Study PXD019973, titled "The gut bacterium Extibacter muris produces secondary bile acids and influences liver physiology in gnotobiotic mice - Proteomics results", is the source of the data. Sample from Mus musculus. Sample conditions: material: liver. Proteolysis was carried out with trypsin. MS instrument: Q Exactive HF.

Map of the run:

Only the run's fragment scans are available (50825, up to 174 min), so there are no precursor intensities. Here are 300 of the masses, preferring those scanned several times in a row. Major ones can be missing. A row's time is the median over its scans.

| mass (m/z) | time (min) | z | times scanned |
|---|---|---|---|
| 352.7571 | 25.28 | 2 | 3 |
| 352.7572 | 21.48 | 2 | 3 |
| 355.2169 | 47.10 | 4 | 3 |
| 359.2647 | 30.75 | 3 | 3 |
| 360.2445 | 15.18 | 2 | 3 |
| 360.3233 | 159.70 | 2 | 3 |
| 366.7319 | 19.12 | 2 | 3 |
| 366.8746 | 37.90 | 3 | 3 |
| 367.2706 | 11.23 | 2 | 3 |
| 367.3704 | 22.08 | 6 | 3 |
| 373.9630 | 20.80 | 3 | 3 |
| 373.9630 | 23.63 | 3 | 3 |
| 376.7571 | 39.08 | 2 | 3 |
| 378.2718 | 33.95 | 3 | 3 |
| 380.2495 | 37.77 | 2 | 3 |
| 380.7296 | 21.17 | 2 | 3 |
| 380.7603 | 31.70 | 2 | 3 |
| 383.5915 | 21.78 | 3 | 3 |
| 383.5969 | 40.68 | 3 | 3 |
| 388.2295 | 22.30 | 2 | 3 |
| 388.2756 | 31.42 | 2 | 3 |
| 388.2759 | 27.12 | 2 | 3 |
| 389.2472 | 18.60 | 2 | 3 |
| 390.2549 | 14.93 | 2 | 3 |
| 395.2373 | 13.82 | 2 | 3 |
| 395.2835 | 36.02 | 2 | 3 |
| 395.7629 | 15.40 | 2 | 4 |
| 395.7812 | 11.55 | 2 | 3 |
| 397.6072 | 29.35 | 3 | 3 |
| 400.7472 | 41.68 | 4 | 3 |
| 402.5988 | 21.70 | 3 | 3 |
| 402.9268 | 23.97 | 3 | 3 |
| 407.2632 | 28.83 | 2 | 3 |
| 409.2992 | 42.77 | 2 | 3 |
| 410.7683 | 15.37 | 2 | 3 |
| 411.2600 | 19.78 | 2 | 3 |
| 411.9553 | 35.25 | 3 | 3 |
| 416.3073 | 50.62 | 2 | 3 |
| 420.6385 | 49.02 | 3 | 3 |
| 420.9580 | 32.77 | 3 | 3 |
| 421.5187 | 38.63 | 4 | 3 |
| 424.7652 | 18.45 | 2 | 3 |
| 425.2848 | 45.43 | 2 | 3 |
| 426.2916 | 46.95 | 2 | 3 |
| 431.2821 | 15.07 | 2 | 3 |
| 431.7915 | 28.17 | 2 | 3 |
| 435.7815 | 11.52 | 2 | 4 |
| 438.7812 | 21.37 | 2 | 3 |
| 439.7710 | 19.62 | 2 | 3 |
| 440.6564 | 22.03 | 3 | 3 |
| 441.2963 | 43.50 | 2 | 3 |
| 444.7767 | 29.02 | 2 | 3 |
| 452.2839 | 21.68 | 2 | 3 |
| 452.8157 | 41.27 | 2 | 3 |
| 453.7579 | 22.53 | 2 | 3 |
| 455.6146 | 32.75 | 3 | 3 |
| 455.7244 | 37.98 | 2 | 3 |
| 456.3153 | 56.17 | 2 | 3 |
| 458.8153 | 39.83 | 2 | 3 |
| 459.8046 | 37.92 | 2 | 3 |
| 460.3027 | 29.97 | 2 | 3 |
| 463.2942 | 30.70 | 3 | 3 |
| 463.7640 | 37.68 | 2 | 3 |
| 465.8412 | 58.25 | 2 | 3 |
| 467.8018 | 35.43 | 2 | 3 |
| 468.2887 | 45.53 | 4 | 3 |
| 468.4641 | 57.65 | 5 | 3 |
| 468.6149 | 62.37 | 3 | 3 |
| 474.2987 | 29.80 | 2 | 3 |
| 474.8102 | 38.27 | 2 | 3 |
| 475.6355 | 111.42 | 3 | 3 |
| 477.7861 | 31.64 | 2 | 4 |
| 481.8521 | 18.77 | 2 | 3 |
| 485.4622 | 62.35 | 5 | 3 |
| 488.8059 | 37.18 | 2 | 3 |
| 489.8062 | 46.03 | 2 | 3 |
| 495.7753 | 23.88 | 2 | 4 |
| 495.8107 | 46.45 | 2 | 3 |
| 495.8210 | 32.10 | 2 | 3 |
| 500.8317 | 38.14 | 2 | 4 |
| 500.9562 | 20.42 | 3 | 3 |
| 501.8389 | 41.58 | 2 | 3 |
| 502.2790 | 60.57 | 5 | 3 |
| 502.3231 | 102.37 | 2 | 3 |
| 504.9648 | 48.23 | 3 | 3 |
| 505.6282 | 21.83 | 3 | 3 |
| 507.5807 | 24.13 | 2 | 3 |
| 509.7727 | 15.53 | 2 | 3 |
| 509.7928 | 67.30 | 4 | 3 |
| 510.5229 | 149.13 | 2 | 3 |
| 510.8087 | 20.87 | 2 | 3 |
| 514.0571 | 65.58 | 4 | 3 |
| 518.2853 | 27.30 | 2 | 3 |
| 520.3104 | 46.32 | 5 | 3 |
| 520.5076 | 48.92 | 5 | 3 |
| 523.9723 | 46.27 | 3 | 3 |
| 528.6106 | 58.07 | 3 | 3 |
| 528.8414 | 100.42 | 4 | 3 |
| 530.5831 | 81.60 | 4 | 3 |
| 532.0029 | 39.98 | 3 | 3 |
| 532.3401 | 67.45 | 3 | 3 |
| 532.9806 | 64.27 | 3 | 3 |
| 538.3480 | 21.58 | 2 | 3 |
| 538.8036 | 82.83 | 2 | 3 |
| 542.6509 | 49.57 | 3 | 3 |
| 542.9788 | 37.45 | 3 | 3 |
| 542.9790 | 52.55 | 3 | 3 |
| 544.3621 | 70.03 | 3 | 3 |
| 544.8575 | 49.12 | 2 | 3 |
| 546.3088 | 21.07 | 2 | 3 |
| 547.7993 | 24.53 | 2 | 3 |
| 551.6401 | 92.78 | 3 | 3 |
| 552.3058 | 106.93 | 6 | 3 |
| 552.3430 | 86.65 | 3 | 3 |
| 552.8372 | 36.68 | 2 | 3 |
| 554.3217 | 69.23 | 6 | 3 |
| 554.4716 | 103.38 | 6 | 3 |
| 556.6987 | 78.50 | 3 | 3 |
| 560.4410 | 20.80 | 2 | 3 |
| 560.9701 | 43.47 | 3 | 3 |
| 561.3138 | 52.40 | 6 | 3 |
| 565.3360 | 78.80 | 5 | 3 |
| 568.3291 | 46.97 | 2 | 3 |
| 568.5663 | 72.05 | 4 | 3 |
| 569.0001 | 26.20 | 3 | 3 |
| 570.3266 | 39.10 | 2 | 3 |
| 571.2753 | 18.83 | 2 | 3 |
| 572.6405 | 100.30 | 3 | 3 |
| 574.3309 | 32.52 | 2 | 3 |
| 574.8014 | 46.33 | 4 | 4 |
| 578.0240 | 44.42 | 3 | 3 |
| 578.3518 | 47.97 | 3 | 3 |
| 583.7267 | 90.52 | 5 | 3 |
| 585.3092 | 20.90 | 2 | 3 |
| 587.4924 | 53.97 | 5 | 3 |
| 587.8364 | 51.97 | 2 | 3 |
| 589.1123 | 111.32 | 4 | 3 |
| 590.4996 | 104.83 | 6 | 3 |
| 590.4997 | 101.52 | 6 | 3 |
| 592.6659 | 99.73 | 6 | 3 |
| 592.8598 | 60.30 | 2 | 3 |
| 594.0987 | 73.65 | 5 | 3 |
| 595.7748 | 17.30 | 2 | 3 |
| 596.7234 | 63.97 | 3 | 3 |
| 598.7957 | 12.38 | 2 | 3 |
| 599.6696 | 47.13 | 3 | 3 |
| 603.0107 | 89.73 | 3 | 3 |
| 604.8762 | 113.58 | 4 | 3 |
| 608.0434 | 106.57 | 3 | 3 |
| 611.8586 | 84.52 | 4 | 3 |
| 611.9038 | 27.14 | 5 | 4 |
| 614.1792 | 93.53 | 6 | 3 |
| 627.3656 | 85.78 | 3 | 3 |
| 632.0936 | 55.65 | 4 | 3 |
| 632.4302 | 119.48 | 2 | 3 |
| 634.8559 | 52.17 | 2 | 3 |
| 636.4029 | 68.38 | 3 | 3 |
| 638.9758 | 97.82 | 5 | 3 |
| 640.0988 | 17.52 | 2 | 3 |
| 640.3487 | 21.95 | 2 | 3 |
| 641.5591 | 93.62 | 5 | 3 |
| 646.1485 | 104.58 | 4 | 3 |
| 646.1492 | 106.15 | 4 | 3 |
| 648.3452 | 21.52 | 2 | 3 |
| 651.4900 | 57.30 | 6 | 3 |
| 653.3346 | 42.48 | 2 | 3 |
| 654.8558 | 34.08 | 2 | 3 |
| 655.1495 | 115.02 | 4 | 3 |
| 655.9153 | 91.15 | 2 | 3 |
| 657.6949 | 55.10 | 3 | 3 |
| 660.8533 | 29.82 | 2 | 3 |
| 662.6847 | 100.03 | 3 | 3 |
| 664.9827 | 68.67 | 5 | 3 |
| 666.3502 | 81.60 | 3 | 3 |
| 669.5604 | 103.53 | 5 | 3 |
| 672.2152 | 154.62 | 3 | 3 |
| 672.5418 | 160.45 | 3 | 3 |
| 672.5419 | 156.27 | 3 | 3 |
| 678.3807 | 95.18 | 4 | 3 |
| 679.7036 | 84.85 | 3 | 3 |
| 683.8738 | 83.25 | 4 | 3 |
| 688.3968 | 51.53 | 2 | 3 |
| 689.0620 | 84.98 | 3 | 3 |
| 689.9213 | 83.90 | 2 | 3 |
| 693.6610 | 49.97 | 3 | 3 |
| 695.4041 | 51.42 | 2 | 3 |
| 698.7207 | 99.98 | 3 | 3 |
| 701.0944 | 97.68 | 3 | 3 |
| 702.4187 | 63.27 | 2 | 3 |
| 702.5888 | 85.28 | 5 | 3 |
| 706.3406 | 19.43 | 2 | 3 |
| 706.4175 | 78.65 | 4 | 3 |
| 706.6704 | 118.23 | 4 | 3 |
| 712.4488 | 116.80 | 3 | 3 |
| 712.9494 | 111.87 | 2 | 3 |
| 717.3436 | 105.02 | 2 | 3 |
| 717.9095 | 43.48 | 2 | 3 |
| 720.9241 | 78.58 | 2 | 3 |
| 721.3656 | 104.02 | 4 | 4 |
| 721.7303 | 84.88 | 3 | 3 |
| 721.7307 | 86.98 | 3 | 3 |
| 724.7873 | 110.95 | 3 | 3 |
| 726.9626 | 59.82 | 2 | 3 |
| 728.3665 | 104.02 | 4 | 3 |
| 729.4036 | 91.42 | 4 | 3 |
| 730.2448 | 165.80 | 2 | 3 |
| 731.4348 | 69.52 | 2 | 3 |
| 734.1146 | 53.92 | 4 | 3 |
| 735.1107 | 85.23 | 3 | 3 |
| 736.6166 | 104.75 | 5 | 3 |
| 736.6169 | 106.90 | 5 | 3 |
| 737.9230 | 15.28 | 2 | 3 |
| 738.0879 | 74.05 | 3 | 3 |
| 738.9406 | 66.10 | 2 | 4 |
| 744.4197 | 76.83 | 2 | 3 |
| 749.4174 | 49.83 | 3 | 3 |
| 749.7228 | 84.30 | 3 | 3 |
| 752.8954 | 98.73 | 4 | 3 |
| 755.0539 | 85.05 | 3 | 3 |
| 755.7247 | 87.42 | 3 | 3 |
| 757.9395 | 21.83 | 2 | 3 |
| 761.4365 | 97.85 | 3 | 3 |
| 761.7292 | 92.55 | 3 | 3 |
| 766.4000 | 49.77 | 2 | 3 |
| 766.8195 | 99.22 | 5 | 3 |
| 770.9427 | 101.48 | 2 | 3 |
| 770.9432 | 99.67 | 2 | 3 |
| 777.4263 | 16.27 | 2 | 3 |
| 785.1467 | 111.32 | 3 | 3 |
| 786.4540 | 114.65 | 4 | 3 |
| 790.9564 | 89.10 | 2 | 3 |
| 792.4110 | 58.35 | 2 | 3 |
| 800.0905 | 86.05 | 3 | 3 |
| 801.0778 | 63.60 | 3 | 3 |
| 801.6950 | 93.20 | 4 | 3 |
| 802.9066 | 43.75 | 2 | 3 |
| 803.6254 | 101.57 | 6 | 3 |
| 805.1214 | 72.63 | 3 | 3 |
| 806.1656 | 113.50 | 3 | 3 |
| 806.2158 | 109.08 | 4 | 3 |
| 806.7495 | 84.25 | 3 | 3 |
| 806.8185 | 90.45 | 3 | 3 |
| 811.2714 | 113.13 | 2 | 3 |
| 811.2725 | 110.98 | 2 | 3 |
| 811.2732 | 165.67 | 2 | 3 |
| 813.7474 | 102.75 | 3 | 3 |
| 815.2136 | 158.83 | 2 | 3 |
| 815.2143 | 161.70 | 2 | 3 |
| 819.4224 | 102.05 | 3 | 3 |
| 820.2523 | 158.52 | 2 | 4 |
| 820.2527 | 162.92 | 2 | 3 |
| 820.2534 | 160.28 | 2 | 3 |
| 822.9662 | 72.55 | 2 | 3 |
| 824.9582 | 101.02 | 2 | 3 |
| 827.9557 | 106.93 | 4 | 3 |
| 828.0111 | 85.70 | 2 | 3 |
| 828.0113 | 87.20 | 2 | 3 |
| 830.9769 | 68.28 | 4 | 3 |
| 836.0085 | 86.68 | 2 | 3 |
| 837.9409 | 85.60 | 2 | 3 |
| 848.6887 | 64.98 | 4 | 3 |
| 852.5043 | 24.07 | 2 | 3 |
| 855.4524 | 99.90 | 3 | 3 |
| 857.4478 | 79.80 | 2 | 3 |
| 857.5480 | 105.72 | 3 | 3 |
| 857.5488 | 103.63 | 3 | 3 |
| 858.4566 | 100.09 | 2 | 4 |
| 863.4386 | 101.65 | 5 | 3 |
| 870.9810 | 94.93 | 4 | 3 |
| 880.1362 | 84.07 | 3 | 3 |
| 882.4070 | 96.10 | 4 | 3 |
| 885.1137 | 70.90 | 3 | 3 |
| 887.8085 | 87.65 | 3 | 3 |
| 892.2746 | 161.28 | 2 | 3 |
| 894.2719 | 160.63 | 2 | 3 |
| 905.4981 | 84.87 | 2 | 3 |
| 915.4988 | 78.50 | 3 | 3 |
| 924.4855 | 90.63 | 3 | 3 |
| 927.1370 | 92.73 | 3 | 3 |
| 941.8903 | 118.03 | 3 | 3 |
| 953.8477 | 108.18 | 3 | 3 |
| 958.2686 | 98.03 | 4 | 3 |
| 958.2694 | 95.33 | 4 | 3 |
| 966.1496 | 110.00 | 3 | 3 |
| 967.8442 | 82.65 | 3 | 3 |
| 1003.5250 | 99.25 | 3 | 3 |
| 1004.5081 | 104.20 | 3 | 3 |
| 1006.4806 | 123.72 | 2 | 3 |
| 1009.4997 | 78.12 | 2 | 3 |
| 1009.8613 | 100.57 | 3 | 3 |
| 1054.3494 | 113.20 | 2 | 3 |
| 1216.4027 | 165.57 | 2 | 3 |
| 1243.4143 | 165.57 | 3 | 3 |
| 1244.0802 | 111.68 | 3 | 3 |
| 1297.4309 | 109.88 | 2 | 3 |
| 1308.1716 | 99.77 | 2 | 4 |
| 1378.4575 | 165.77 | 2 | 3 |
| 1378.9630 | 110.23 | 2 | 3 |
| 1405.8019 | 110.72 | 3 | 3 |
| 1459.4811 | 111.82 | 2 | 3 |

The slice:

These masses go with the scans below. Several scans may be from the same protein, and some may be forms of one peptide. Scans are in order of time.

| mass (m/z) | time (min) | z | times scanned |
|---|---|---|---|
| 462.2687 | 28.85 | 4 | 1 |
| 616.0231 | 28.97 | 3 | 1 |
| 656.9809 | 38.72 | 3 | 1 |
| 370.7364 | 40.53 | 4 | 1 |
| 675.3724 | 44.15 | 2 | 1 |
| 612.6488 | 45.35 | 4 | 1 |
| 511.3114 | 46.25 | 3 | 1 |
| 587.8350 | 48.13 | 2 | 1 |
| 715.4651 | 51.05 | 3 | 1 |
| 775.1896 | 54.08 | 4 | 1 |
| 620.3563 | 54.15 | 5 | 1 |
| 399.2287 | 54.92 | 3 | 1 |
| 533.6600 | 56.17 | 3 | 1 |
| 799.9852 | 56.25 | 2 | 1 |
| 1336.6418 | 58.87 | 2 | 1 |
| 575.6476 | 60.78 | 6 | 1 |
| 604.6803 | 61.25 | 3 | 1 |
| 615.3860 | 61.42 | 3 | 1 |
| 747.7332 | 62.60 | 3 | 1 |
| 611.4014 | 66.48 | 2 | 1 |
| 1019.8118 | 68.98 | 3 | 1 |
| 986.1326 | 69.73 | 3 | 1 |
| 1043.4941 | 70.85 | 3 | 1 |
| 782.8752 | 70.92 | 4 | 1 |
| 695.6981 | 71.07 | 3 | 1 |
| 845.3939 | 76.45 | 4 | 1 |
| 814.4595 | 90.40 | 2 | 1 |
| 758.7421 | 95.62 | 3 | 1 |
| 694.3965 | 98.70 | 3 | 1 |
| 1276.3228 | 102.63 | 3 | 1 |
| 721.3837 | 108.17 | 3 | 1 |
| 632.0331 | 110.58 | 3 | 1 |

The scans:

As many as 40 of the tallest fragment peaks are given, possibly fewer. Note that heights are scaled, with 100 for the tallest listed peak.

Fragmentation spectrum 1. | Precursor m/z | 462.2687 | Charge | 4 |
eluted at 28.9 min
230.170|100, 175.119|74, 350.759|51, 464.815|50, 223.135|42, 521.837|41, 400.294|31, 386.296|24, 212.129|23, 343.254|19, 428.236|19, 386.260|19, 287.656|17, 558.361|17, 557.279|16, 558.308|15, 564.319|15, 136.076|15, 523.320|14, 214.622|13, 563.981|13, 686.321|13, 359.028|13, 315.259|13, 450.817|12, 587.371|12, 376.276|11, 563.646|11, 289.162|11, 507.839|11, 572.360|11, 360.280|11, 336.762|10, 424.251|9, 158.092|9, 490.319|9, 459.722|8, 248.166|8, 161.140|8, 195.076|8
Ion assignments: 158.092 y1-NH3, 175.119 y1, 214.622 y3-NH3++, 223.135 y3++, 230.170 whole tag, 287.656 y4++, 315.259 a1, 343.254 b1, 350.759 b2++, 400.294 b3++, 428.236 y3-NH3, 459.722 y7++, 464.815 b4++, 521.837 b5++, 557.279 y4-NH3, 572.360 b6++, 686.321 y5-NH3
Best candidate: [+229.1629]-IK[+229.1629]VENTEENRR
Confidence: 99%
Protein: Fructose-bisphosphate aldolase B (Aldob, Q91Y97)

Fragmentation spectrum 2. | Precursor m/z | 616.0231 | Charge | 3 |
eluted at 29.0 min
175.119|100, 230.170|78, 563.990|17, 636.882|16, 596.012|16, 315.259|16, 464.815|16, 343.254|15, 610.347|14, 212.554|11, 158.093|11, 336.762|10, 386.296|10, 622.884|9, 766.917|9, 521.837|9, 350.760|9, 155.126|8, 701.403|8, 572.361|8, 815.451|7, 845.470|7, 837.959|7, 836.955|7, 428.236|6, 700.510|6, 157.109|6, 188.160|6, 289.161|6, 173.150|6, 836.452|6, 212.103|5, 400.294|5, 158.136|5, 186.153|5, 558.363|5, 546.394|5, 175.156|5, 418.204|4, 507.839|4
Same neutral mass as scan 1, at another charge and at about the same time. Shared peaks include that scan's b1, b2++, b3++, b4++, b5++, b6++ and y1.
Ion assignments: 157.109 y1-H2O, 158.093 y1-NH3, 175.119 y1, 230.170 whole tag, 315.259 a1, 343.254 b1, 350.760 b2++, 400.294 b3++, 428.236 y3-NH3, 464.815 b4++, 521.837 b5++, 572.361 b6++, 610.347 precursor-NH3+++, 636.882 b7++, 700.510 b2, 701.403 b8++
Best candidate: [+229.1629]-IK[+229.1629]VENTEENRR
Confidence: 99%
Protein: Fructose-bisphosphate aldolase B (Aldob, Q91Y97)

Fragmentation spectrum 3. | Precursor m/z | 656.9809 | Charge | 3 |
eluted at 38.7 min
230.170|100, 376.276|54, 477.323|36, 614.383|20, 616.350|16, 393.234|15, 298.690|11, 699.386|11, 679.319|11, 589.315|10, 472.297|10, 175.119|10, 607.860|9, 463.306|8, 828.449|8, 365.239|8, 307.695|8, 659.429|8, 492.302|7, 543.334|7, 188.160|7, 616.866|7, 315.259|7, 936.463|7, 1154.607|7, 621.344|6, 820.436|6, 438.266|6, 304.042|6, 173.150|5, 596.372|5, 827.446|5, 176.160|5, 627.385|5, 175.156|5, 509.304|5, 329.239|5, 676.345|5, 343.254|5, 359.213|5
Ion assignments: 175.119 y1, 230.170 whole tag, 589.315 b4, 676.345 b5, 679.319 y6
Best candidate: [+229.1629]-NSSASNTQDGVGSLC[+57.0215]SR
Confidence: 90%
Protein: Paxillin (Pxn, Q8VI36)

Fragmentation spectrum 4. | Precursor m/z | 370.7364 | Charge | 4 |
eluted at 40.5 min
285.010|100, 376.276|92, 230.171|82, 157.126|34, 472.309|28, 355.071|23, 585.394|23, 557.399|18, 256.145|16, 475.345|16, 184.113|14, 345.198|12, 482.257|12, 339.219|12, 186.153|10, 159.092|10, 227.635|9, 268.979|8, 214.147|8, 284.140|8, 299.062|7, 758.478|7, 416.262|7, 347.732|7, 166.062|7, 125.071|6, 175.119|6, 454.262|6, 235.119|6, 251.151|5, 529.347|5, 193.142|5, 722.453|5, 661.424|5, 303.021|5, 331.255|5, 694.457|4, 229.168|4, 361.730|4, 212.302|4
Ion assignments: none made
Best candidate: unknown

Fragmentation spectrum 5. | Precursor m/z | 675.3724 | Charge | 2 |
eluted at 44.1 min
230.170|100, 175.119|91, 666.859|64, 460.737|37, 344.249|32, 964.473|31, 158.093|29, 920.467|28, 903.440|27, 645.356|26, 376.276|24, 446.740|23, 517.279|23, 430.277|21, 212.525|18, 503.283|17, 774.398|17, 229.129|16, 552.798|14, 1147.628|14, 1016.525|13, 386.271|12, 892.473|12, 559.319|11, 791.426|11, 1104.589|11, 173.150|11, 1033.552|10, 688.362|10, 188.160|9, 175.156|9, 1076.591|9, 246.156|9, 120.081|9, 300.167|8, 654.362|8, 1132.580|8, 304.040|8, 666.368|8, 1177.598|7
Ion assignments: 120.081 F immonium, 158.093 y1-NH3, 175.119 y1, 229.129 y2-NH3, 230.170 whole tag, 246.156 y2, 300.167 y3-NH3, 386.271 b1, 430.277 y4, 460.737 b5++, 517.279 b6++, 552.798 b7++, 559.319 y5, 645.356 b3-NH3, 666.368 precursor-H2O++, 666.859 precursor-NH3++, 688.362 y6, 774.398 b4-NH3, 791.426 b4, 892.473 a5, 903.440 b5-NH3, 920.467 b5, 964.473 y8, 1016.525 b6-NH3, 1033.552 b6, 1076.591 a7, 1104.589 b7
Best candidate: [+229.1629]-RFEEELAAR
Confidence: 99%
Protein: Nucleobindin-1 (Nucb1, Q02819)

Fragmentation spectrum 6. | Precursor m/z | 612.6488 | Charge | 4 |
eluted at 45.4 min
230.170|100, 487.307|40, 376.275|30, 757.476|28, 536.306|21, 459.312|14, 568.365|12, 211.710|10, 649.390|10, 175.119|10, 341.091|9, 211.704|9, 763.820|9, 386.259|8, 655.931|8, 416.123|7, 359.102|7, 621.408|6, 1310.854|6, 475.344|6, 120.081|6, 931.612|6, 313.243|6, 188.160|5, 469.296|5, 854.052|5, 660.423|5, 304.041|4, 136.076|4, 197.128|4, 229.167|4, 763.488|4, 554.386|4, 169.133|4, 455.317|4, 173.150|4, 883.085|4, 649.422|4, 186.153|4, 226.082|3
Ion assignments: none made
Best candidate: unassigned

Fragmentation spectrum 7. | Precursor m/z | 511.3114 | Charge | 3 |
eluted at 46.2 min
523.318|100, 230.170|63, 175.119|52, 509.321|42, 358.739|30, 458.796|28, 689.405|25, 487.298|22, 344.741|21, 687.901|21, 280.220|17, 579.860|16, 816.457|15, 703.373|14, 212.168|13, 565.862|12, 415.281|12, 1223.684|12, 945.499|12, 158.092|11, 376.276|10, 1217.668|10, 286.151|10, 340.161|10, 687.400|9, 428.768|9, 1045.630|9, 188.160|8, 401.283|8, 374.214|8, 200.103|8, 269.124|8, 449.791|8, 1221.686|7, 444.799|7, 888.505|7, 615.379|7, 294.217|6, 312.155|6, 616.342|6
Ion assignments: 158.092 y1-NH3, 175.119 y1, 200.103 int AQ, 230.170 whole tag, 286.151 y2-NH3, 294.217 b1++, 358.739 b2++, 374.214 y3, 415.281 b3++, 449.791 b4-H2O++, 458.796 b4++, 487.298 y4, 523.318 b5++, 579.860 b6++, 615.379 b7++, 616.342 y5, 703.373 y6, 816.457 y7, 945.499 y8, 1045.630 b5
Best candidate: [+229.1629]-K[+229.1629]ELSEIAQR
Confidence: 99%
Protein: Fructose-bisphosphate aldolase B (Aldob, Q91Y97)

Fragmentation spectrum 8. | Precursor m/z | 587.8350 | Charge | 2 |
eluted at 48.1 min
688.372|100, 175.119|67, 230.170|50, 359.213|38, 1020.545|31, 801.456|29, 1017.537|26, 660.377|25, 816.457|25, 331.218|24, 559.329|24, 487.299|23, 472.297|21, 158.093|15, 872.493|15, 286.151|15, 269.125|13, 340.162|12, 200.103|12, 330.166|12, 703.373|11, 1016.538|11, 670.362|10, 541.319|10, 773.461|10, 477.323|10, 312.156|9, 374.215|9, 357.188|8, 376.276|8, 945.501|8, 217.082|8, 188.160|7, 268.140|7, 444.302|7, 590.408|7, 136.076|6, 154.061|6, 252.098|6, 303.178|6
Compared with scan 7, this peptide measures about 357.26 Da lighter. The peaks in common include scan 7's y1, y3, y4, y6 and y7. Shifted by that mass: scan 7's b5 to 688.372 (b4 here).
Ion assignments: 158.093 y1-NH3, 175.119 y1, 200.103 int AQ, 217.082 int SE, 230.170 whole tag, 286.151 y2-NH3, 303.178 y2, 312.156 int LSE-H2O, 330.166 int LSE, 331.218 a1, 357.188 y3-NH3, 359.213 b1, 374.215 y3, 444.302 a2, 472.297 b2, 487.299 y4, 541.319 b3-H2O, 559.329 b3, 660.377 a4, 670.362 b4-H2O, 688.372 b4, 703.373 y6, 773.461 a5, 801.456 b5, 816.457 y7, 872.493 b6
Best candidate: [+229.1629]-ELSEIAQR
Confidence: 99%
Protein: Fructose-bisphosphate aldolase B (Aldob, Q91Y97)

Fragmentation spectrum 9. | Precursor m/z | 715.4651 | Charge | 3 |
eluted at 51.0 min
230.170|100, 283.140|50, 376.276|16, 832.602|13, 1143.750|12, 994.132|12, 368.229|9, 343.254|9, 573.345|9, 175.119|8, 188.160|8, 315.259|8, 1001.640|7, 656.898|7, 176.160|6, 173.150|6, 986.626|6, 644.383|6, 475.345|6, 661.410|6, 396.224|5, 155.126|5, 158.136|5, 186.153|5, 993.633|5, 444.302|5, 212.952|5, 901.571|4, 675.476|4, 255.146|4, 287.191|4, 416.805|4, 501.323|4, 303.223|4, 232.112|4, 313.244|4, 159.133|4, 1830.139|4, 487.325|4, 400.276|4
Ion assignments: 230.170 whole tag, 315.259 a1, 343.254 b1, 376.276 y1, 416.805 y3++, 444.302 b2, 475.345 y2, 501.323 b5++, 573.345 b3, 644.383 b4, 656.898 b8++, 832.602 y3, 901.571 y10++, 1001.640 b5, 1143.750 y6
Best candidate: [+229.1629]-LTEAK[+229.1629]PVDK[+229.1629]VK[+229.1629]
Confidence: 99%
Protein: Large ribosomal subunit protein bL12m (Mrpl12, Q9DB15)

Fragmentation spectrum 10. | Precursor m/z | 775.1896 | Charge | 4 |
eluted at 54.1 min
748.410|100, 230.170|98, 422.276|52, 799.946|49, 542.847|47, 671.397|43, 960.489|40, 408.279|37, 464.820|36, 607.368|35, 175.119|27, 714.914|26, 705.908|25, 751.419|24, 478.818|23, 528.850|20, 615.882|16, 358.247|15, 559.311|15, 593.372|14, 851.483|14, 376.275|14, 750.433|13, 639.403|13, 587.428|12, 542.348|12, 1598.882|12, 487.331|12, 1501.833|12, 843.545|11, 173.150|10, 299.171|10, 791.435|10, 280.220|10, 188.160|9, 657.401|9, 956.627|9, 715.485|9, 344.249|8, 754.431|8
Ion assignments: 175.119 y1, 230.170 whole tag, 299.171 int GQL, 358.247 b2++, 422.276 b3++, 478.818 b4++, 542.348 int PSK[+229.1629], 542.847 b5++, 587.428 b1, 607.368 b6++, 639.403 int PPSK[+229.1629], 671.397 b7++, 705.908 b8-H2O++, 714.914 b8++, 715.485 b2, 748.410 y6, 750.433 b9++, 751.419 y11++, 754.431 int PSK[+229.1629]PD, 791.435 y12-NH3++, 799.946 y12++, 843.545 b3, 851.483 int PPSK[+229.1629]PD, 956.627 b4, 960.489 y8, 1501.833 y11, 1598.882 y12
Best candidate: [+229.1629]-K[+229.1629]QQLQEQSAPPSK[+229.1629]PDGQLQFR
Confidence: 99%
Protein: Nucleobindin-1 (Nucb1, Q02819)

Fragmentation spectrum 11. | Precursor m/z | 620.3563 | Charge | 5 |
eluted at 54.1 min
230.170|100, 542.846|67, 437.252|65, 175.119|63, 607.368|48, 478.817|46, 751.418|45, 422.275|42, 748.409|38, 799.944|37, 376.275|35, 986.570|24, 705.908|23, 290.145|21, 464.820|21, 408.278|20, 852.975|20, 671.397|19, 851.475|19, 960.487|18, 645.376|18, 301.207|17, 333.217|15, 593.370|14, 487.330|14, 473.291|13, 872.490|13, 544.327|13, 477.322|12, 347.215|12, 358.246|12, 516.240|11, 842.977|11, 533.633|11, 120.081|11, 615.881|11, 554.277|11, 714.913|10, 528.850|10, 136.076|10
Same neutral mass as scan 10, in a different charge state and at about the same time. Recurring here: that scan's b6++, b7++, b8++, y1, y6, y8, y11++ and y12++.
Ion assignments: 120.081 F immonium, 175.119 y1, 230.170 whole tag, 358.246 b2++, 422.275 b3++, 478.817 b4++, 533.633 y12+++, 542.846 b5++, 607.368 b6++, 671.397 b7++, 705.908 b8-H2O++, 714.913 b8++, 748.409 y6, 751.418 y11++, 799.944 y12++, 851.475 int PPSK[+229.1629]PD, 960.487 y8
Best candidate: [+229.1629]-K[+229.1629]QQLQEQSAPPSK[+229.1629]PDGQLQFR
Confidence: 99%
Protein: Nucleobindin-1 (Nucb1, Q02819)

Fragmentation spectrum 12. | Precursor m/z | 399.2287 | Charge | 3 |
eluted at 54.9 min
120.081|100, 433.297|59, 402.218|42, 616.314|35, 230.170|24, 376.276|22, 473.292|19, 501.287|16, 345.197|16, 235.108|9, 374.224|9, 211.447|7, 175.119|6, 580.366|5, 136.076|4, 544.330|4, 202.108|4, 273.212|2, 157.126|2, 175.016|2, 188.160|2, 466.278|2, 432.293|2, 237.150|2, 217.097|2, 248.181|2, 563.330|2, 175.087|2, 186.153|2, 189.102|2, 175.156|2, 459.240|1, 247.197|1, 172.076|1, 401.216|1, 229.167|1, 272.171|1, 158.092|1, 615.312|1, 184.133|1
Ion assignments: 120.081 F immonium, 230.170 whole tag, 345.197 b1, 374.224 a2, 376.276 y1, 402.218 b2, 433.297 y2, 473.292 a3, 501.287 b3, 580.366 y3, 616.314 b4
Best candidate: [+229.1629]-DGVDFGK[+229.1629]
Confidence: 99%
Protein: Fructose-bisphosphate aldolase B (Aldob, Q91Y97)

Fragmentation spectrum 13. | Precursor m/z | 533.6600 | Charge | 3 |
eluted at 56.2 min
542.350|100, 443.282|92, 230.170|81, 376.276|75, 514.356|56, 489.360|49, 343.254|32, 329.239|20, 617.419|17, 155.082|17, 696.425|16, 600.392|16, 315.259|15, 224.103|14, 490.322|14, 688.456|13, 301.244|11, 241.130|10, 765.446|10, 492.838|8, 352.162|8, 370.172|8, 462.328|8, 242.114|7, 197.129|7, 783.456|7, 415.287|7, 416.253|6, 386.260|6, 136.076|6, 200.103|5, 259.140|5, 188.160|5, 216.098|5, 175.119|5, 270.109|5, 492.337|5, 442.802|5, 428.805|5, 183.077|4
Ion assignments: 155.082 int PG, 197.129 int VP, 200.103 int QA, 216.098 int SQ, 224.103 int PGS-H2O, 230.170 whole tag, 242.114 int PGS, 301.244 a1, 329.239 b1, 370.172 int PGSQ, 376.276 y1, 415.287 a2, 443.282 b2, 489.360 y2, 514.356 a3, 542.350 b3, 600.392 y3-NH3, 617.419 y3, 688.456 y4, 696.425 b5, 765.446 b6-H2O, 783.456 b6
Best candidate: [+229.1629]-VNVPGSQAQLK[+229.1629]
Confidence: 99%
Protein: Nucleobindin-1 (Nucb1, Q02819)

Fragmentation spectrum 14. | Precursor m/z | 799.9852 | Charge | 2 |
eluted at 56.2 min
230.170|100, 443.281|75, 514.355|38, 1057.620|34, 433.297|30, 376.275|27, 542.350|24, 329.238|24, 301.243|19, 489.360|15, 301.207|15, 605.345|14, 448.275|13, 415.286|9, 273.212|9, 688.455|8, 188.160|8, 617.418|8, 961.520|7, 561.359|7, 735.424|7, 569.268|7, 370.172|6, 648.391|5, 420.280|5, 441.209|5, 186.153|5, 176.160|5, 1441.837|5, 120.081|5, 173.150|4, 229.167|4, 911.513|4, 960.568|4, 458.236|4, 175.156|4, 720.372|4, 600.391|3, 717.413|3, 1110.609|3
Same neutral mass as scan 13, at another charge and at about the same time. Recurring here: scan 13's b1, b2, b3, y1, y2, y3 and y4.
Ion assignments: 230.170 whole tag, 301.243 a1, 329.238 b1, 370.172 int PGSQ, 376.275 y1, 415.286 a2, 441.209 int PGSQA, 443.281 b2, 489.360 y2, 514.355 a3, 542.350 b3, 569.268 int PGSQAQ, 600.391 y3-NH3, 617.418 y3, 688.455 y4, 911.513 b7, 960.568 y7, 1057.620 y8, 1110.609 b9
Best candidate: [+229.1629]-VNVPGSQAQLK[+229.1629]
Confidence: 99%
Protein: Nucleobindin-1 (Nucb1, Q02819)

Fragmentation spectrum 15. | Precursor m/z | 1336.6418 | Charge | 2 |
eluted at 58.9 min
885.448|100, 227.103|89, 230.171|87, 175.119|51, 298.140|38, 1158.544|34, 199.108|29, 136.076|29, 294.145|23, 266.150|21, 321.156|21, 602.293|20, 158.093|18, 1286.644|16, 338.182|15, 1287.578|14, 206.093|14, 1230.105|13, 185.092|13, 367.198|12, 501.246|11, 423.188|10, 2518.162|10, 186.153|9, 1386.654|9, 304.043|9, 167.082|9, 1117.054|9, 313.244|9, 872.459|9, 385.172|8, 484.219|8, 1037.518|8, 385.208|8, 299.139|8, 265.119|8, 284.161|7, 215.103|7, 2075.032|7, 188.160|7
Ion assignments: 136.076 Y immonium, 158.093 y1-NH3, 167.082 int PS-H2O, 175.119 y1, 185.092 int PS, 199.108 int TP, 215.103 b2, 227.103 int PE, 230.171 whole tag, 265.119 int TY, 284.161 a3, 294.145 b3-H2O, 298.140 int PEA, 321.156 y2-NH3, 338.182 y2, 385.172 int PEAS, 385.208 int PSVT, 423.188 b4-H2O, 484.219 y3-NH3, 501.246 y3, 602.293 y4, 872.459 y13++, 885.448 y7, 1037.518 y17++, 1158.544 y10, 1286.644 b11, 1287.578 y11, 1386.654 y12
Best candidate: [+42.0106]-ATPEASGSGEK[+229.1629]VEGSEPSVTYYR
Confidence: 99%
Protein: Cytochrome b5 type B (Cyb5b, Q9CQX2)

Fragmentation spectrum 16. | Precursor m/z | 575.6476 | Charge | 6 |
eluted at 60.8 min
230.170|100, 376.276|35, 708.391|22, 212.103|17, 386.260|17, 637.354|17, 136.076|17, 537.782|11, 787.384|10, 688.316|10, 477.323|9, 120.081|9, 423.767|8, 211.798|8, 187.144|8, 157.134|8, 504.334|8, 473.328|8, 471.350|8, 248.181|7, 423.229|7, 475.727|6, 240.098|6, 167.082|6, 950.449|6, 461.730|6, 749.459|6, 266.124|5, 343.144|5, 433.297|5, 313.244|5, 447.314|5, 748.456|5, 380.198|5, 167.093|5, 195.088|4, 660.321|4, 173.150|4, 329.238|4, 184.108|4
Ion assignments: 136.076 Y immonium, 157.134 a2, 230.170 whole tag, 266.124 int AGH, 343.144 int PNM, 376.276 y1, 423.229 y5++, 475.727 b8++, 477.323 y2, 537.782 y8++, 637.354 y3, 660.321 a6, 688.316 b6, 708.391 y4, 787.384 b7, 950.449 b8
Best candidate: ALNDHHVYLEGTLLK[+229.1629]PNMVTAGHAC[+57.0215]TK[+229.1629]
Confidence: 90%
Protein: Fructose-bisphosphate aldolase B (Aldob, Q91Y97)

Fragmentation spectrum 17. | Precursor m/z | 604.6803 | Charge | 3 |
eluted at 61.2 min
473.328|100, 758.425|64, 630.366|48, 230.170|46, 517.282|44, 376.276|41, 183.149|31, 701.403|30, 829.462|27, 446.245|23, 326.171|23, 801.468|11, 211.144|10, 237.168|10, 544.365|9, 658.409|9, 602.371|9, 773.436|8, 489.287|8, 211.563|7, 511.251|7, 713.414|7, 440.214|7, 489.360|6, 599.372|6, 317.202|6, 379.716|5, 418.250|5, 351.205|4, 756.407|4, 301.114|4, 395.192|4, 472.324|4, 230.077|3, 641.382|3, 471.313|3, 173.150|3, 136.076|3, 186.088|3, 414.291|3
Ion assignments: 183.149 int PL-CO, 186.088 int NA, 211.144 int PL, 230.077 int DN, 230.170 whole tag, 237.168 y2++, 301.114 int DNA, 317.202 b1, 326.171 int PLD, 376.276 y1, 418.250 a2, 440.214 int PLDN, 446.245 b2, 473.328 y2, 489.287 a3, 511.251 int PLDNA, 517.282 b3, 544.365 y3, 602.371 a4, 630.366 b4, 641.382 y4-NH3, 658.409 y4, 701.403 b5, 756.407 y5-NH3, 758.425 b6, 773.436 y5, 801.468 a7, 829.462 b7
Best candidate: [+229.1629]-SEALAGAPLDNAPK[+229.1629]
Confidence: 99%
Protein: Large ribosomal subunit protein bL12m (Mrpl12, Q9DB15)

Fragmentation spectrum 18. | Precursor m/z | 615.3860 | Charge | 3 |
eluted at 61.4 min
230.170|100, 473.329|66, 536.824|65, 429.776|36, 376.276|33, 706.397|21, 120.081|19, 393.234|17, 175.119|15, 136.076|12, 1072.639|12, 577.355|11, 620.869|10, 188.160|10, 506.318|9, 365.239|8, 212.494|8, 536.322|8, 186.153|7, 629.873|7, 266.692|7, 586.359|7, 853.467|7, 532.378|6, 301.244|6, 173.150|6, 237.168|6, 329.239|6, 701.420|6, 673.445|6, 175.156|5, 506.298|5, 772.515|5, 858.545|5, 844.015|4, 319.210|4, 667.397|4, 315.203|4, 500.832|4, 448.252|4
Ion assignments: 230.170 whole tag, 237.168 y2++, 301.244 a1, 329.239 b1, 376.276 y1, 429.776 b4++, 473.329 y2, 536.824 b6++, 577.355 b7-H2O++, 586.359 b7++, 620.869 b8-H2O++, 629.873 b8++, 673.445 y4, 772.515 y5, 858.545 b4, 1072.639 b6
Best candidate: [+229.1629]-VK[+229.1629]GDVDVSLPK[+229.1629]
Confidence: 90%
Next best: [+229.1629]-VK[+229.1629]GDVDVTVPK[+229.1629] - 10%
The evidence is split between these peptides.
Protein: AHNAK nucleoprotein (Ahnak, E9Q616)

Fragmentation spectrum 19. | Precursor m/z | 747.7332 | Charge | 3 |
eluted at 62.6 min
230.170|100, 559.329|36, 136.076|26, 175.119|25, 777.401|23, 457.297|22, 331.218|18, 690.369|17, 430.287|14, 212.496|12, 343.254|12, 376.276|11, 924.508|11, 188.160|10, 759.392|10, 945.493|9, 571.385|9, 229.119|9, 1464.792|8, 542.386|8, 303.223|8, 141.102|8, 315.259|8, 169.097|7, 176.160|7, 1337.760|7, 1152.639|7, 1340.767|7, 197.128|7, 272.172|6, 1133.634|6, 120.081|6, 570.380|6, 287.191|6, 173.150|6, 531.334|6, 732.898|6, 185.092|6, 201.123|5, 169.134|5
Ion assignments: 136.076 Y immonium, 141.102 int PA-CO, 169.097 int PA, 175.119 y1, 185.092 int SP, 201.123 int VE-CO, 229.119 int VE, 230.170 whole tag, 303.223 a1, 331.218 b1, 430.287 b2, 531.334 a3, 559.329 b3, 690.369 b4, 732.898 y10++, 759.392 b5-H2O, 777.401 b5, 945.493 b7, 1133.634 y7, 1464.792 y10
Best candidate: [+229.1629]-TVEMSPAYTEEELK[+229.1629]R
Confidence: 99%
Protein: Nucleobindin-1 (Nucb1, Q02819)

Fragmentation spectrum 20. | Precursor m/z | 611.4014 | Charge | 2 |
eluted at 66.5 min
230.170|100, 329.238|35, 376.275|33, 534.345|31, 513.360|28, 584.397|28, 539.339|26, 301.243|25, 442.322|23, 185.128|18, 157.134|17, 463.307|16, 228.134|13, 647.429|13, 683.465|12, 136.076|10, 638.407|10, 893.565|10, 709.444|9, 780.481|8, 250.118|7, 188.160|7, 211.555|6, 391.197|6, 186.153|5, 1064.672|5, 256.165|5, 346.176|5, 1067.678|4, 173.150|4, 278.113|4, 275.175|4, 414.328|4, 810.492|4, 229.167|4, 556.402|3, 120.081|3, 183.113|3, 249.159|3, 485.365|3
Ion assignments: 136.076 Y immonium, 157.134 int LA-CO, 185.128 int LA, 230.170 whole tag, 256.165 int LAA, 301.243 a1, 329.238 b1, 376.275 y1, 414.328 a2, 442.322 b2, 485.365 a3, 513.360 b3, 539.339 y2, 556.402 a4, 584.397 b4, 638.407 y3, 683.465 b5, 709.444 y4, 780.481 y5, 893.565 y6
Best candidate: [+229.1629]-VLAAVYK[+229.1629]
Confidence: 99%
Protein: Fructose-bisphosphate aldolase B (Aldob, Q91Y97) (or a close relative)

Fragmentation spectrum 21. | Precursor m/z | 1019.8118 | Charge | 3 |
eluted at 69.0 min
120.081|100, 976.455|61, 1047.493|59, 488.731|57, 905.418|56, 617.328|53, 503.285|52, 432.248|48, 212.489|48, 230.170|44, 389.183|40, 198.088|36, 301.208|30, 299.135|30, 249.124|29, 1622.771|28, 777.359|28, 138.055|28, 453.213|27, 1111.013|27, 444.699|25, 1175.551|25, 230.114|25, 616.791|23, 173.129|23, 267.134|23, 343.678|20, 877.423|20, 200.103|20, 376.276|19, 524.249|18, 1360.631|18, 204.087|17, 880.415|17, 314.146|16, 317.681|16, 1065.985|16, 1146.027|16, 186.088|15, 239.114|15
Ion assignments: 120.081 F immonium, 186.088 int AN, 200.103 int QA, 230.114 int TQ, 230.170 whole tag, 239.114 int HT, 249.124 y2-H2O, 267.134 y2, 301.208 b1, 314.146 int QGQ, 432.248 b2, 503.285 b3, 617.328 b4, 777.359 b5, 877.423 a6, 880.415 b14++, 905.418 b6, 976.455 b7, 1047.493 b8, 1065.985 b19-H2O++, 1146.027 b21++, 1175.551 b9, 1360.631 b11, 1622.771 b13
Best candidate: [+229.1629]-AMANC[+57.0215]QAAQGQYVHTGSSGAAATQSLFT
Confidence: 99%
Protein: Fructose-bisphosphate aldolase B (Aldob, Q91Y97)

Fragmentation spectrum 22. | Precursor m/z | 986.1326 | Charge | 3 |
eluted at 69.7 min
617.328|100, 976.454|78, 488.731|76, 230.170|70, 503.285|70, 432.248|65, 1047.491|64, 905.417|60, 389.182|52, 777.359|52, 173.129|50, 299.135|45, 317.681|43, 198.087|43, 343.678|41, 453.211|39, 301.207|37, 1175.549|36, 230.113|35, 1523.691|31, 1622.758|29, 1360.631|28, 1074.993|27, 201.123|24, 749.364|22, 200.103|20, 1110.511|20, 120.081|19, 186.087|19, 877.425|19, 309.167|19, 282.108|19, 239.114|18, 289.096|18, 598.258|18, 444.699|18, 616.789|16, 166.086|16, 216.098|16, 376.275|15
Against scan 21, the neutral mass is about 101.04 Da lighter. Recurring here: scan 21's b4, b5, b6, b7, b8, b9, b11 and b13.
Ion assignments: 120.081 F immonium, 166.086 y1, 173.129 int SL-CO, 186.087 int AN, 198.087 int QS-H2O, 200.103 int QA, 201.123 int SL, 216.098 int QS, 230.113 int TQ, 230.170 whole tag, 239.114 int HT, 289.096 int C[+57.0215]Q, 301.207 b1, 432.248 b2, 503.285 b3, 617.328 b4, 749.364 a5, 777.359 b5, 877.425 a6, 905.417 b6, 976.454 b7, 1047.491 b8, 1074.993 b19++, 1110.511 b20++, 1175.549 b9, 1360.631 b11, 1523.691 b12, 1622.758 b13
Best candidate: [+229.1629]-AMANC[+57.0215]QAAQGQYVHTGSSGAAATQSLF
Confidence: 99%
Protein: Fructose-bisphosphate aldolase B (Aldob, Q91Y97)

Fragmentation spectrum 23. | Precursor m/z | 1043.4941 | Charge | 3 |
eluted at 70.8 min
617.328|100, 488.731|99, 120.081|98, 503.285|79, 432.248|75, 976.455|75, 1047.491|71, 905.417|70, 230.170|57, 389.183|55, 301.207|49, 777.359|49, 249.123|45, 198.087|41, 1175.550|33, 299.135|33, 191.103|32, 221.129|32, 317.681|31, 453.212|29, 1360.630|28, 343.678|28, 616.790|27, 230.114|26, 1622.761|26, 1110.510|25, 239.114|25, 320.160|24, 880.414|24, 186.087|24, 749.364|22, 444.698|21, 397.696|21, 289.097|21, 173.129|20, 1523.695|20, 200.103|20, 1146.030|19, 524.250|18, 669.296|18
Against scan 21, the neutral mass is about 71.05 Da heavier. The peaks in common include that scan's b6, b7, b8, b9, b11, b13, b14++ and b21++.
Ion assignments: 120.081 F immonium, 186.087 int AN, 191.103 y2, 200.103 int QA, 221.129 int FT-CO, 230.114 int TQ, 230.170 whole tag, 239.114 int HT, 249.123 int FT, 289.097 int C[+57.0215]Q, 301.207 b1, 320.160 y3-H2O, 432.248 b2, 503.285 b3, 617.328 b4, 749.364 a5, 777.359 b5, 880.414 b14++, 905.417 b6, 976.455 b7, 1047.491 b8, 1110.510 b20++, 1146.030 b21++, 1175.550 b9, 1360.630 b11, 1523.695 b12, 1622.761 b13
Best candidate: [+229.1629]-AMANC[+57.0215]QAAQGQYVHTGSSGAAATQSLFTA
Confidence: 99%
Protein: Fructose-bisphosphate aldolase B (Aldob, Q91Y97)

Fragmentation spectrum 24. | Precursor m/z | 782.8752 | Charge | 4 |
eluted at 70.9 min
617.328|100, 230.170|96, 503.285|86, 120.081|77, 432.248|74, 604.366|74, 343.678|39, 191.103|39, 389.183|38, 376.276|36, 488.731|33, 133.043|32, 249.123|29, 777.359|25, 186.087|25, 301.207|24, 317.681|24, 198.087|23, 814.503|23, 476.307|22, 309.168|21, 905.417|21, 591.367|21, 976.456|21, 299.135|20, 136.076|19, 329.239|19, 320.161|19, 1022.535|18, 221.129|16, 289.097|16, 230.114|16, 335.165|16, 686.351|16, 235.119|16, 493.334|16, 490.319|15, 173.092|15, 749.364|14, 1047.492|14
The same neutral mass as scan 23, in a different charge state and at about the same time. Recurring here: scan 23's b2, b3, b4, b5, b6, b7, b8 and y2.
Ion assignments: 120.081 F immonium, 133.043 C(cam) immonium, 136.076 Y immonium, 173.092 y2-H2O, 186.087 int AN, 191.103 y2, 221.129 int FT-CO, 230.114 int TQ, 230.170 whole tag, 249.123 int FT, 289.097 int C[+57.0215]Q, 301.207 b1, 320.161 y3-H2O, 432.248 b2, 503.285 b3, 617.328 b4, 749.364 a5, 777.359 b5, 905.417 b6, 976.456 b7, 1047.492 b8
Best candidate: [+229.1629]-AMANC[+57.0215]QAAQGQYVHTGSSGAAATQSLFTA
Confidence: 90%
Protein: Fructose-bisphosphate aldolase B (Aldob, Q91Y97)

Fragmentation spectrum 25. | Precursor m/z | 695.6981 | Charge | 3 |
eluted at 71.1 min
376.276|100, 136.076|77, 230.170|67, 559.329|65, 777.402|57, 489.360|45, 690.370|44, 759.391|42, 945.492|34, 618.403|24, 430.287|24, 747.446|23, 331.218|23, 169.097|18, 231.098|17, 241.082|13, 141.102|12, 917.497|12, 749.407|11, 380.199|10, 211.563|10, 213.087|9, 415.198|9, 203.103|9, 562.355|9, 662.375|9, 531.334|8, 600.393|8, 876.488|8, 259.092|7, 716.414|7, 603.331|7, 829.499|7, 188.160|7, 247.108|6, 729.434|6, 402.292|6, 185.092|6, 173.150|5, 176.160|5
Against scan 19, this peptide measures about 156.11 Da lighter. The peaks in common include scan 19's b1, b2, b3, b4, b5 and b7.
Ion assignments: 136.076 Y immonium, 141.102 int PA-CO, 169.097 int PA, 185.092 int SP, 203.103 int TE-CO, 213.087 int TE-H2O, 230.170 whole tag, 231.098 int TE, 241.082 int EE-H2O, 259.092 int EE, 331.218 b1, 376.276 y1, 402.292 a2, 430.287 b2, 489.360 y2, 531.334 a3, 559.329 b3, 600.393 y3-H2O, 618.403 y3, 662.375 a4, 690.370 b4, 729.434 y4-H2O, 747.446 y4, 749.407 a5, 759.391 b5-H2O, 777.402 b5, 876.488 y5, 917.497 a7, 945.492 b7
Best candidate: [+229.1629]-TVEMSPAYTEEELK[+229.1629]
Confidence: 99%
Protein: Nucleobindin-1 (Nucb1, Q02819)

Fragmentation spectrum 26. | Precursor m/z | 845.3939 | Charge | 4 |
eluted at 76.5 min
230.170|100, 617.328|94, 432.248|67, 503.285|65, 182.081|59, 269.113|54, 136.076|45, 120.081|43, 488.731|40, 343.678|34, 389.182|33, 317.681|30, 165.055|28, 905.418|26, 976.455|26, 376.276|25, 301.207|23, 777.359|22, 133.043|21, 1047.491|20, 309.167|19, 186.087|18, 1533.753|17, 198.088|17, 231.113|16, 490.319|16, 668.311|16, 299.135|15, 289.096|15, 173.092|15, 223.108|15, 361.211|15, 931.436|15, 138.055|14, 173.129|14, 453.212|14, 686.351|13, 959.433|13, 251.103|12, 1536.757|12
Against scan 24, this peptide measures about 250.07 Da heavier. Shared peaks include scan 24's b1, b2, b3, b4, b5, b6, b7 and b8.
Ion assignments: 120.081 F immonium, 133.043 C(cam) immonium, 136.076 Y immonium, 173.092 int AT, 182.081 y1, 186.087 int AN, 230.170 whole tag, 251.103 y2-H2O, 269.113 y2, 289.096 int C[+57.0215]Q, 301.207 b1, 432.248 b2, 503.285 b3, 617.328 b4, 777.359 b5, 905.418 b6, 976.455 b7, 1047.491 b8
Best candidate: [+229.1629]-AMANC[+57.0215]QAAQGQYVHTGSSGAAATQSLFTASY
Confidence: 90%
Protein: Fructose-bisphosphate aldolase B (Aldob, Q91Y97)

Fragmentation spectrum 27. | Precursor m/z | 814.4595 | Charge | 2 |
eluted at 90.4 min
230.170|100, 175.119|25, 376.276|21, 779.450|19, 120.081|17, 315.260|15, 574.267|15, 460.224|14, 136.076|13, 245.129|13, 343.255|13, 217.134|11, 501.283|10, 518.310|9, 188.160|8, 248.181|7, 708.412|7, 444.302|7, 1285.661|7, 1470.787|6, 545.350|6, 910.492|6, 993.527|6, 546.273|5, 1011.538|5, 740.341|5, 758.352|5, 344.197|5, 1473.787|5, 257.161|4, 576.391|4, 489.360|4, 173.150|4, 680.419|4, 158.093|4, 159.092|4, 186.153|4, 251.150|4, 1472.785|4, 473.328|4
Ion assignments: 120.081 F immonium, 136.076 Y immonium, 158.093 y1-NH3, 175.119 y1, 217.134 int PF-CO, 230.170 whole tag, 245.129 int PF, 257.161 y2-NH3, 315.260 a1, 343.255 b1, 344.197 int VPF, 444.302 b2, 501.283 y4-NH3, 518.310 y4, 545.350 b3, 680.419 a4, 708.412 b4, 779.450 b5, 910.492 b6, 993.527 b7-H2O, 1011.538 b7, 1285.661 y11
Best candidate: [+229.1629]-LTTYAMTVPFVR
Confidence: 99%
Protein: Trifunctional enzyme subunit alpha, mitochondrial (Hadha, Q8BMS1)

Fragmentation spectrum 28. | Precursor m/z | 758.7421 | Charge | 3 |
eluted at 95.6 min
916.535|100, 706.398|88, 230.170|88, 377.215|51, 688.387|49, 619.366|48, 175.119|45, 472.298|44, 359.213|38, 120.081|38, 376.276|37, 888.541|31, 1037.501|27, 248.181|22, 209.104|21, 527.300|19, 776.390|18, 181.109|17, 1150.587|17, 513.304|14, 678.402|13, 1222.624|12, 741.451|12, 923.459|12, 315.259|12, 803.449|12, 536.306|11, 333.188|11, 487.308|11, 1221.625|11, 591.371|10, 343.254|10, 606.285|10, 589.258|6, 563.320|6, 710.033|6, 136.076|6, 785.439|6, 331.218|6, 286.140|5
Ion assignments: 120.081 F immonium, 175.119 y1, 181.109 int HA-CO, 209.104 int HA, 230.170 whole tag, 331.218 a1, 359.213 b1, 377.215 y3, 472.298 b2, 527.300 b7++, 589.258 y6-NH3, 591.371 a3, 606.285 y6, 619.366 b3, 678.402 a4, 688.387 b4-H2O, 706.398 b4, 776.390 y8, 785.439 b5-H2O, 803.449 b5, 888.541 a6, 916.535 b6, 923.459 y9, 1037.501 y10, 1150.587 y11, 1221.625 y12, 1222.624 y12 M+1
Best candidate: [+229.1629]-ELFSPLHALNFGIGGDTTR
Confidence: 99%
Protein: Platelet-activating factor acetylhydrolase IB subunit alpha2 (Pafah1b2, Q61206)

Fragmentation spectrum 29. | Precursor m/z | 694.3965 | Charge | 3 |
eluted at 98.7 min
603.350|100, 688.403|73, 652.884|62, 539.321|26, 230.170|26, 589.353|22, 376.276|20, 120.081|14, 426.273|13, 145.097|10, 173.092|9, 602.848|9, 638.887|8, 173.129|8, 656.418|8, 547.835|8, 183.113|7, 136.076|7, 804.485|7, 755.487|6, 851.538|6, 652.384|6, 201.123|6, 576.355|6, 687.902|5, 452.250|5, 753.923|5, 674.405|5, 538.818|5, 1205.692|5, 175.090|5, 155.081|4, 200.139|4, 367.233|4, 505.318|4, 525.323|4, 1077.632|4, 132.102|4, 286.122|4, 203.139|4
Ion assignments: 132.102 y1, 136.076 Y immonium, 145.097 int AT-CO, 155.081 int AT-H2O, 173.092 int AT, 173.129 int TV-CO, 183.113 int TV-H2O, 201.123 int TV, 203.139 y2, 230.170 whole tag, 367.233 b2-NH3++, 426.273 b3++, 539.321 b5++, 603.350 b6++, 652.884 b7++, 688.403 b8++, 753.923 b9++, 851.538 b3, 1077.632 b5, 1205.692 b6
Best candidate: [+229.1629]-K[+229.1629]YTPEQVAMATVTAL
Confidence: 99%
Protein: Fructose-bisphosphate aldolase B (Aldob, Q91Y97)

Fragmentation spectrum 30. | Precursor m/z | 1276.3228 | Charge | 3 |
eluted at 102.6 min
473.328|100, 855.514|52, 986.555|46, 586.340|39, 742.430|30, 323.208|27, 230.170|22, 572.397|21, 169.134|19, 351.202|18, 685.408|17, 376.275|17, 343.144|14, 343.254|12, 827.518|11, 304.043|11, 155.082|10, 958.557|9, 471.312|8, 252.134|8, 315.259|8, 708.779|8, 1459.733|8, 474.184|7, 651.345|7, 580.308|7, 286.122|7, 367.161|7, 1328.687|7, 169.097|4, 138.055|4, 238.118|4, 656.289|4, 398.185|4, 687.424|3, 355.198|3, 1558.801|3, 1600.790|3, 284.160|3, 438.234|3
Ion assignments: 155.082 int GP, 169.097 int AP, 230.170 whole tag, 284.160 int PVS, 286.122 int PMG, 315.259 a1, 343.144 int PMGG, 343.254 b1, 355.198 int PVSA, 376.275 y1, 471.312 b2, 473.328 y2, 474.184 int PMGGM, 572.397 y3, 586.340 b3, 685.408 b4, 687.424 y4, 742.430 b5, 827.518 a6, 855.514 b6, 958.557 a7, 986.555 b7, 1328.687 b11, 1459.733 b12, 1558.801 b13, 1600.790 y13
Best candidate: [+229.1629]-IQDVGLMPMGGMVP[+15.9949]GPVSAAAPASEAAEEEDVPK[+229.1629] via the M+2 peak
Confidence: 85%
Next best: [+229.1629]-IQDVGLMPMGGMVPGP[+15.9949]VSAAAPASEAAEEEDVPK[+229.1629] via the M+2 peak - 5%
The site of the modification is ambiguous.
Protein: Large ribosomal subunit protein bL12m (Mrpl12, Q9DB15)

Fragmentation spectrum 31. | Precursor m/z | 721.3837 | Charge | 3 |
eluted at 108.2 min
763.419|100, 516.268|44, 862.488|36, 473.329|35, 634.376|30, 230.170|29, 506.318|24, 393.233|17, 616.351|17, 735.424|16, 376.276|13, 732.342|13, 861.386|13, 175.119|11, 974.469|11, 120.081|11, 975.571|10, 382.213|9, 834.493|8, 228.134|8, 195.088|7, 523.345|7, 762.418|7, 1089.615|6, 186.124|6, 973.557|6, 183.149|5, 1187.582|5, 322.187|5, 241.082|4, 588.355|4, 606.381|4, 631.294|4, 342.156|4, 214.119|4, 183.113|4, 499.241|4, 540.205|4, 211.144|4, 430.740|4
Ion assignments: 120.081 F immonium, 175.119 y1, 186.124 int NV-CO, 195.088 int GH, 214.119 int NV, 228.134 int IN, 230.170 whole tag, 322.187 y2, 342.156 int GHF, 393.233 b1, 499.241 y4-NH3, 506.318 b2, 516.268 y4, 606.381 a3, 631.294 y5, 634.376 b3, 732.342 y6, 735.424 a4, 763.419 b4, 834.493 a5, 861.386 y7, 862.488 b5, 974.469 y8, 975.571 b6, 1089.615 b7, 1187.582 y10
Best candidate: [+229.1629]-YLQEVINVLETDGHFR
Confidence: 99%
Protein: Nucleobindin-1 (Nucb1, Q02819)

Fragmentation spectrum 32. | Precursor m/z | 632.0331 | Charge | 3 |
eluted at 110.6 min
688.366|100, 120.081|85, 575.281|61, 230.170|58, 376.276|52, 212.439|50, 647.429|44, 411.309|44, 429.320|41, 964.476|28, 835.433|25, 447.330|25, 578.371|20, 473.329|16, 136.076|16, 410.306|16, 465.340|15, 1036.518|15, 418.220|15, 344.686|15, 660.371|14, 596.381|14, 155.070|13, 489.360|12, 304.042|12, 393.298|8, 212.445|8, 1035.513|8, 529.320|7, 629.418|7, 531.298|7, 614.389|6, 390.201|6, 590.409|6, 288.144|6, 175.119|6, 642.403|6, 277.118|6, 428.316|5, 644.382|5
Ion assignments: 120.081 F immonium, 230.170 whole tag, 277.118 int FE, 376.276 y1, 390.201 b1, 489.360 y2, 575.281 b3, 590.409 y3, 629.418 y4-H2O, 647.429 y4, 660.371 a4, 688.366 b4, 835.433 b5, 964.476 b6, 1035.513 b7
Best candidate: [+229.1629]-C[+57.0215]ANLFEALVGTLK[+229.1629]
Confidence: 99%
Protein: Costars family protein ABRACL (Abracl, Q4KML4)

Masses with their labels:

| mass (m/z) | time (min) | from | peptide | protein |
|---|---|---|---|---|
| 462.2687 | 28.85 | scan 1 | [+229.1629]-IK[+229.1629]VENTEENRR | Aldob |
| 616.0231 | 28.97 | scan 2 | [+229.1629]-IK[+229.1629]VENTEENRR | Aldob |
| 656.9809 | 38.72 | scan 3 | [+229.1629]-NSSASNTQDGVGSLC[+57.0215]SR | Pxn |
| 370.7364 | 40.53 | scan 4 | unknown | - |
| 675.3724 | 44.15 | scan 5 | [+229.1629]-RFEEELAAR | Nucb1 |
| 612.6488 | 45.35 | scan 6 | unknown | - |
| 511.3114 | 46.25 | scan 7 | [+229.1629]-K[+229.1629]ELSEIAQR | Aldob |
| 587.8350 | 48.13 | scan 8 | [+229.1629]-ELSEIAQR | Aldob |
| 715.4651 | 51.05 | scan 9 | [+229.1629]-LTEAK[+229.1629]PVDK[+229.1629]VK[+229.1629] | Mrpl12 |
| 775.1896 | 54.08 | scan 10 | [+229.1629]-K[+229.1629]QQLQEQSAPPSK[+229.1629]PDGQLQFR | Nucb1 |
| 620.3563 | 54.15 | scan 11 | [+229.1629]-K[+229.1629]QQLQEQSAPPSK[+229.1629]PDGQLQFR | Nucb1 |
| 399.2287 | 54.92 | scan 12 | [+229.1629]-DGVDFGK[+229.1629] | Aldob |
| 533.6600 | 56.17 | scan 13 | [+229.1629]-VNVPGSQAQLK[+229.1629] | Nucb1 |
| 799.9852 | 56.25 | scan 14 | [+229.1629]-VNVPGSQAQLK[+229.1629] | Nucb1 |
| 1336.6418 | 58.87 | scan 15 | [+42.0106]-ATPEASGSGEK[+229.1629]VEGSEPSVTYYR | Cyb5b |
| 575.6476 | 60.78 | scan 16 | ALNDHHVYLEGTLLK[+229.1629]PNMVTAGHAC[+57.0215]TK[+229.1629] | Aldob |
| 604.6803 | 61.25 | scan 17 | [+229.1629]-SEALAGAPLDNAPK[+229.1629] | Mrpl12 |
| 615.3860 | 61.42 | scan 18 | [+229.1629]-VK[+229.1629]GDVDVSLPK[+229.1629] | Ahnak |
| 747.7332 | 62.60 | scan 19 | [+229.1629]-TVEMSPAYTEEELK[+229.1629]R | Nucb1 |
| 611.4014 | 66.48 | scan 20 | [+229.1629]-VLAAVYK[+229.1629] | Aldob (or a close relative) |
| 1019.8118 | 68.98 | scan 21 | [+229.1629]-AMANC[+57.0215]QAAQGQYVHTGSSGAAATQSLFT | Aldob |
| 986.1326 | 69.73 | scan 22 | [+229.1629]-AMANC[+57.0215]QAAQGQYVHTGSSGAAATQSLF | Aldob |
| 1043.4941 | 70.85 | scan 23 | [+229.1629]-AMANC[+57.0215]QAAQGQYVHTGSSGAAATQSLFTA | Aldob |
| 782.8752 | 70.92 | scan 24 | [+229.1629]-AMANC[+57.0215]QAAQGQYVHTGSSGAAATQSLFTA | Aldob |
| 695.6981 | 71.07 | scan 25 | [+229.1629]-TVEMSPAYTEEELK[+229.1629] | Nucb1 |
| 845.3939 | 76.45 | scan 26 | [+229.1629]-AMANC[+57.0215]QAAQGQYVHTGSSGAAATQSLFTASY | Aldob |
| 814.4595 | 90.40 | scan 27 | [+229.1629]-LTTYAMTVPFVR | Hadha |
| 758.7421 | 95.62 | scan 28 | [+229.1629]-ELFSPLHALNFGIGGDTTR | Pafah1b2 |
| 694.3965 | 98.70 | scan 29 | [+229.1629]-K[+229.1629]YTPEQVAMATVTAL | Aldob |
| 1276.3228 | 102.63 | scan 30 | [+229.1629]-IQDVGLMPMGGMVP[+15.9949]GPVSAAAPASEAAEEEDVPK[+229.1629] via the M+2 peak (site uncertain) | Mrpl12 |
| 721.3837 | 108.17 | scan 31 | [+229.1629]-YLQEVINVLETDGHFR | Nucb1 |
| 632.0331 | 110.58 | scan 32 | [+229.1629]-C[+57.0215]ANLFEALVGTLK[+229.1629] | Abracl |

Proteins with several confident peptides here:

- Scans 1, 2, 7, 8, 12, 16, 20, 21, 22, 23, 24, 26 and 29: 11 peptides of Fructose-bisphosphate aldolase B (Aldob, Q91Y97). These scans cover residues 14-22, 47-57, 141-147, 209-257 and 332-362 of its 364 residues. 1 of the peptides could also come from a close relative.
- Scans 5, 10, 11, 13, 14, 19, 25 and 31: 6 peptides of Nucleobindin-1 (Nucb1, Q02819). These scans cover residues 53-68, 218-228, 334-356 and 399-419 of its 459 residues.
- Scans 9, 17 and 30: 3 peptides of Large ribosomal subunit protein bL12m (Mrpl12, Q9DB15). These scans cover residues 46-59, 93-126 and 137-147 of its 201 residues.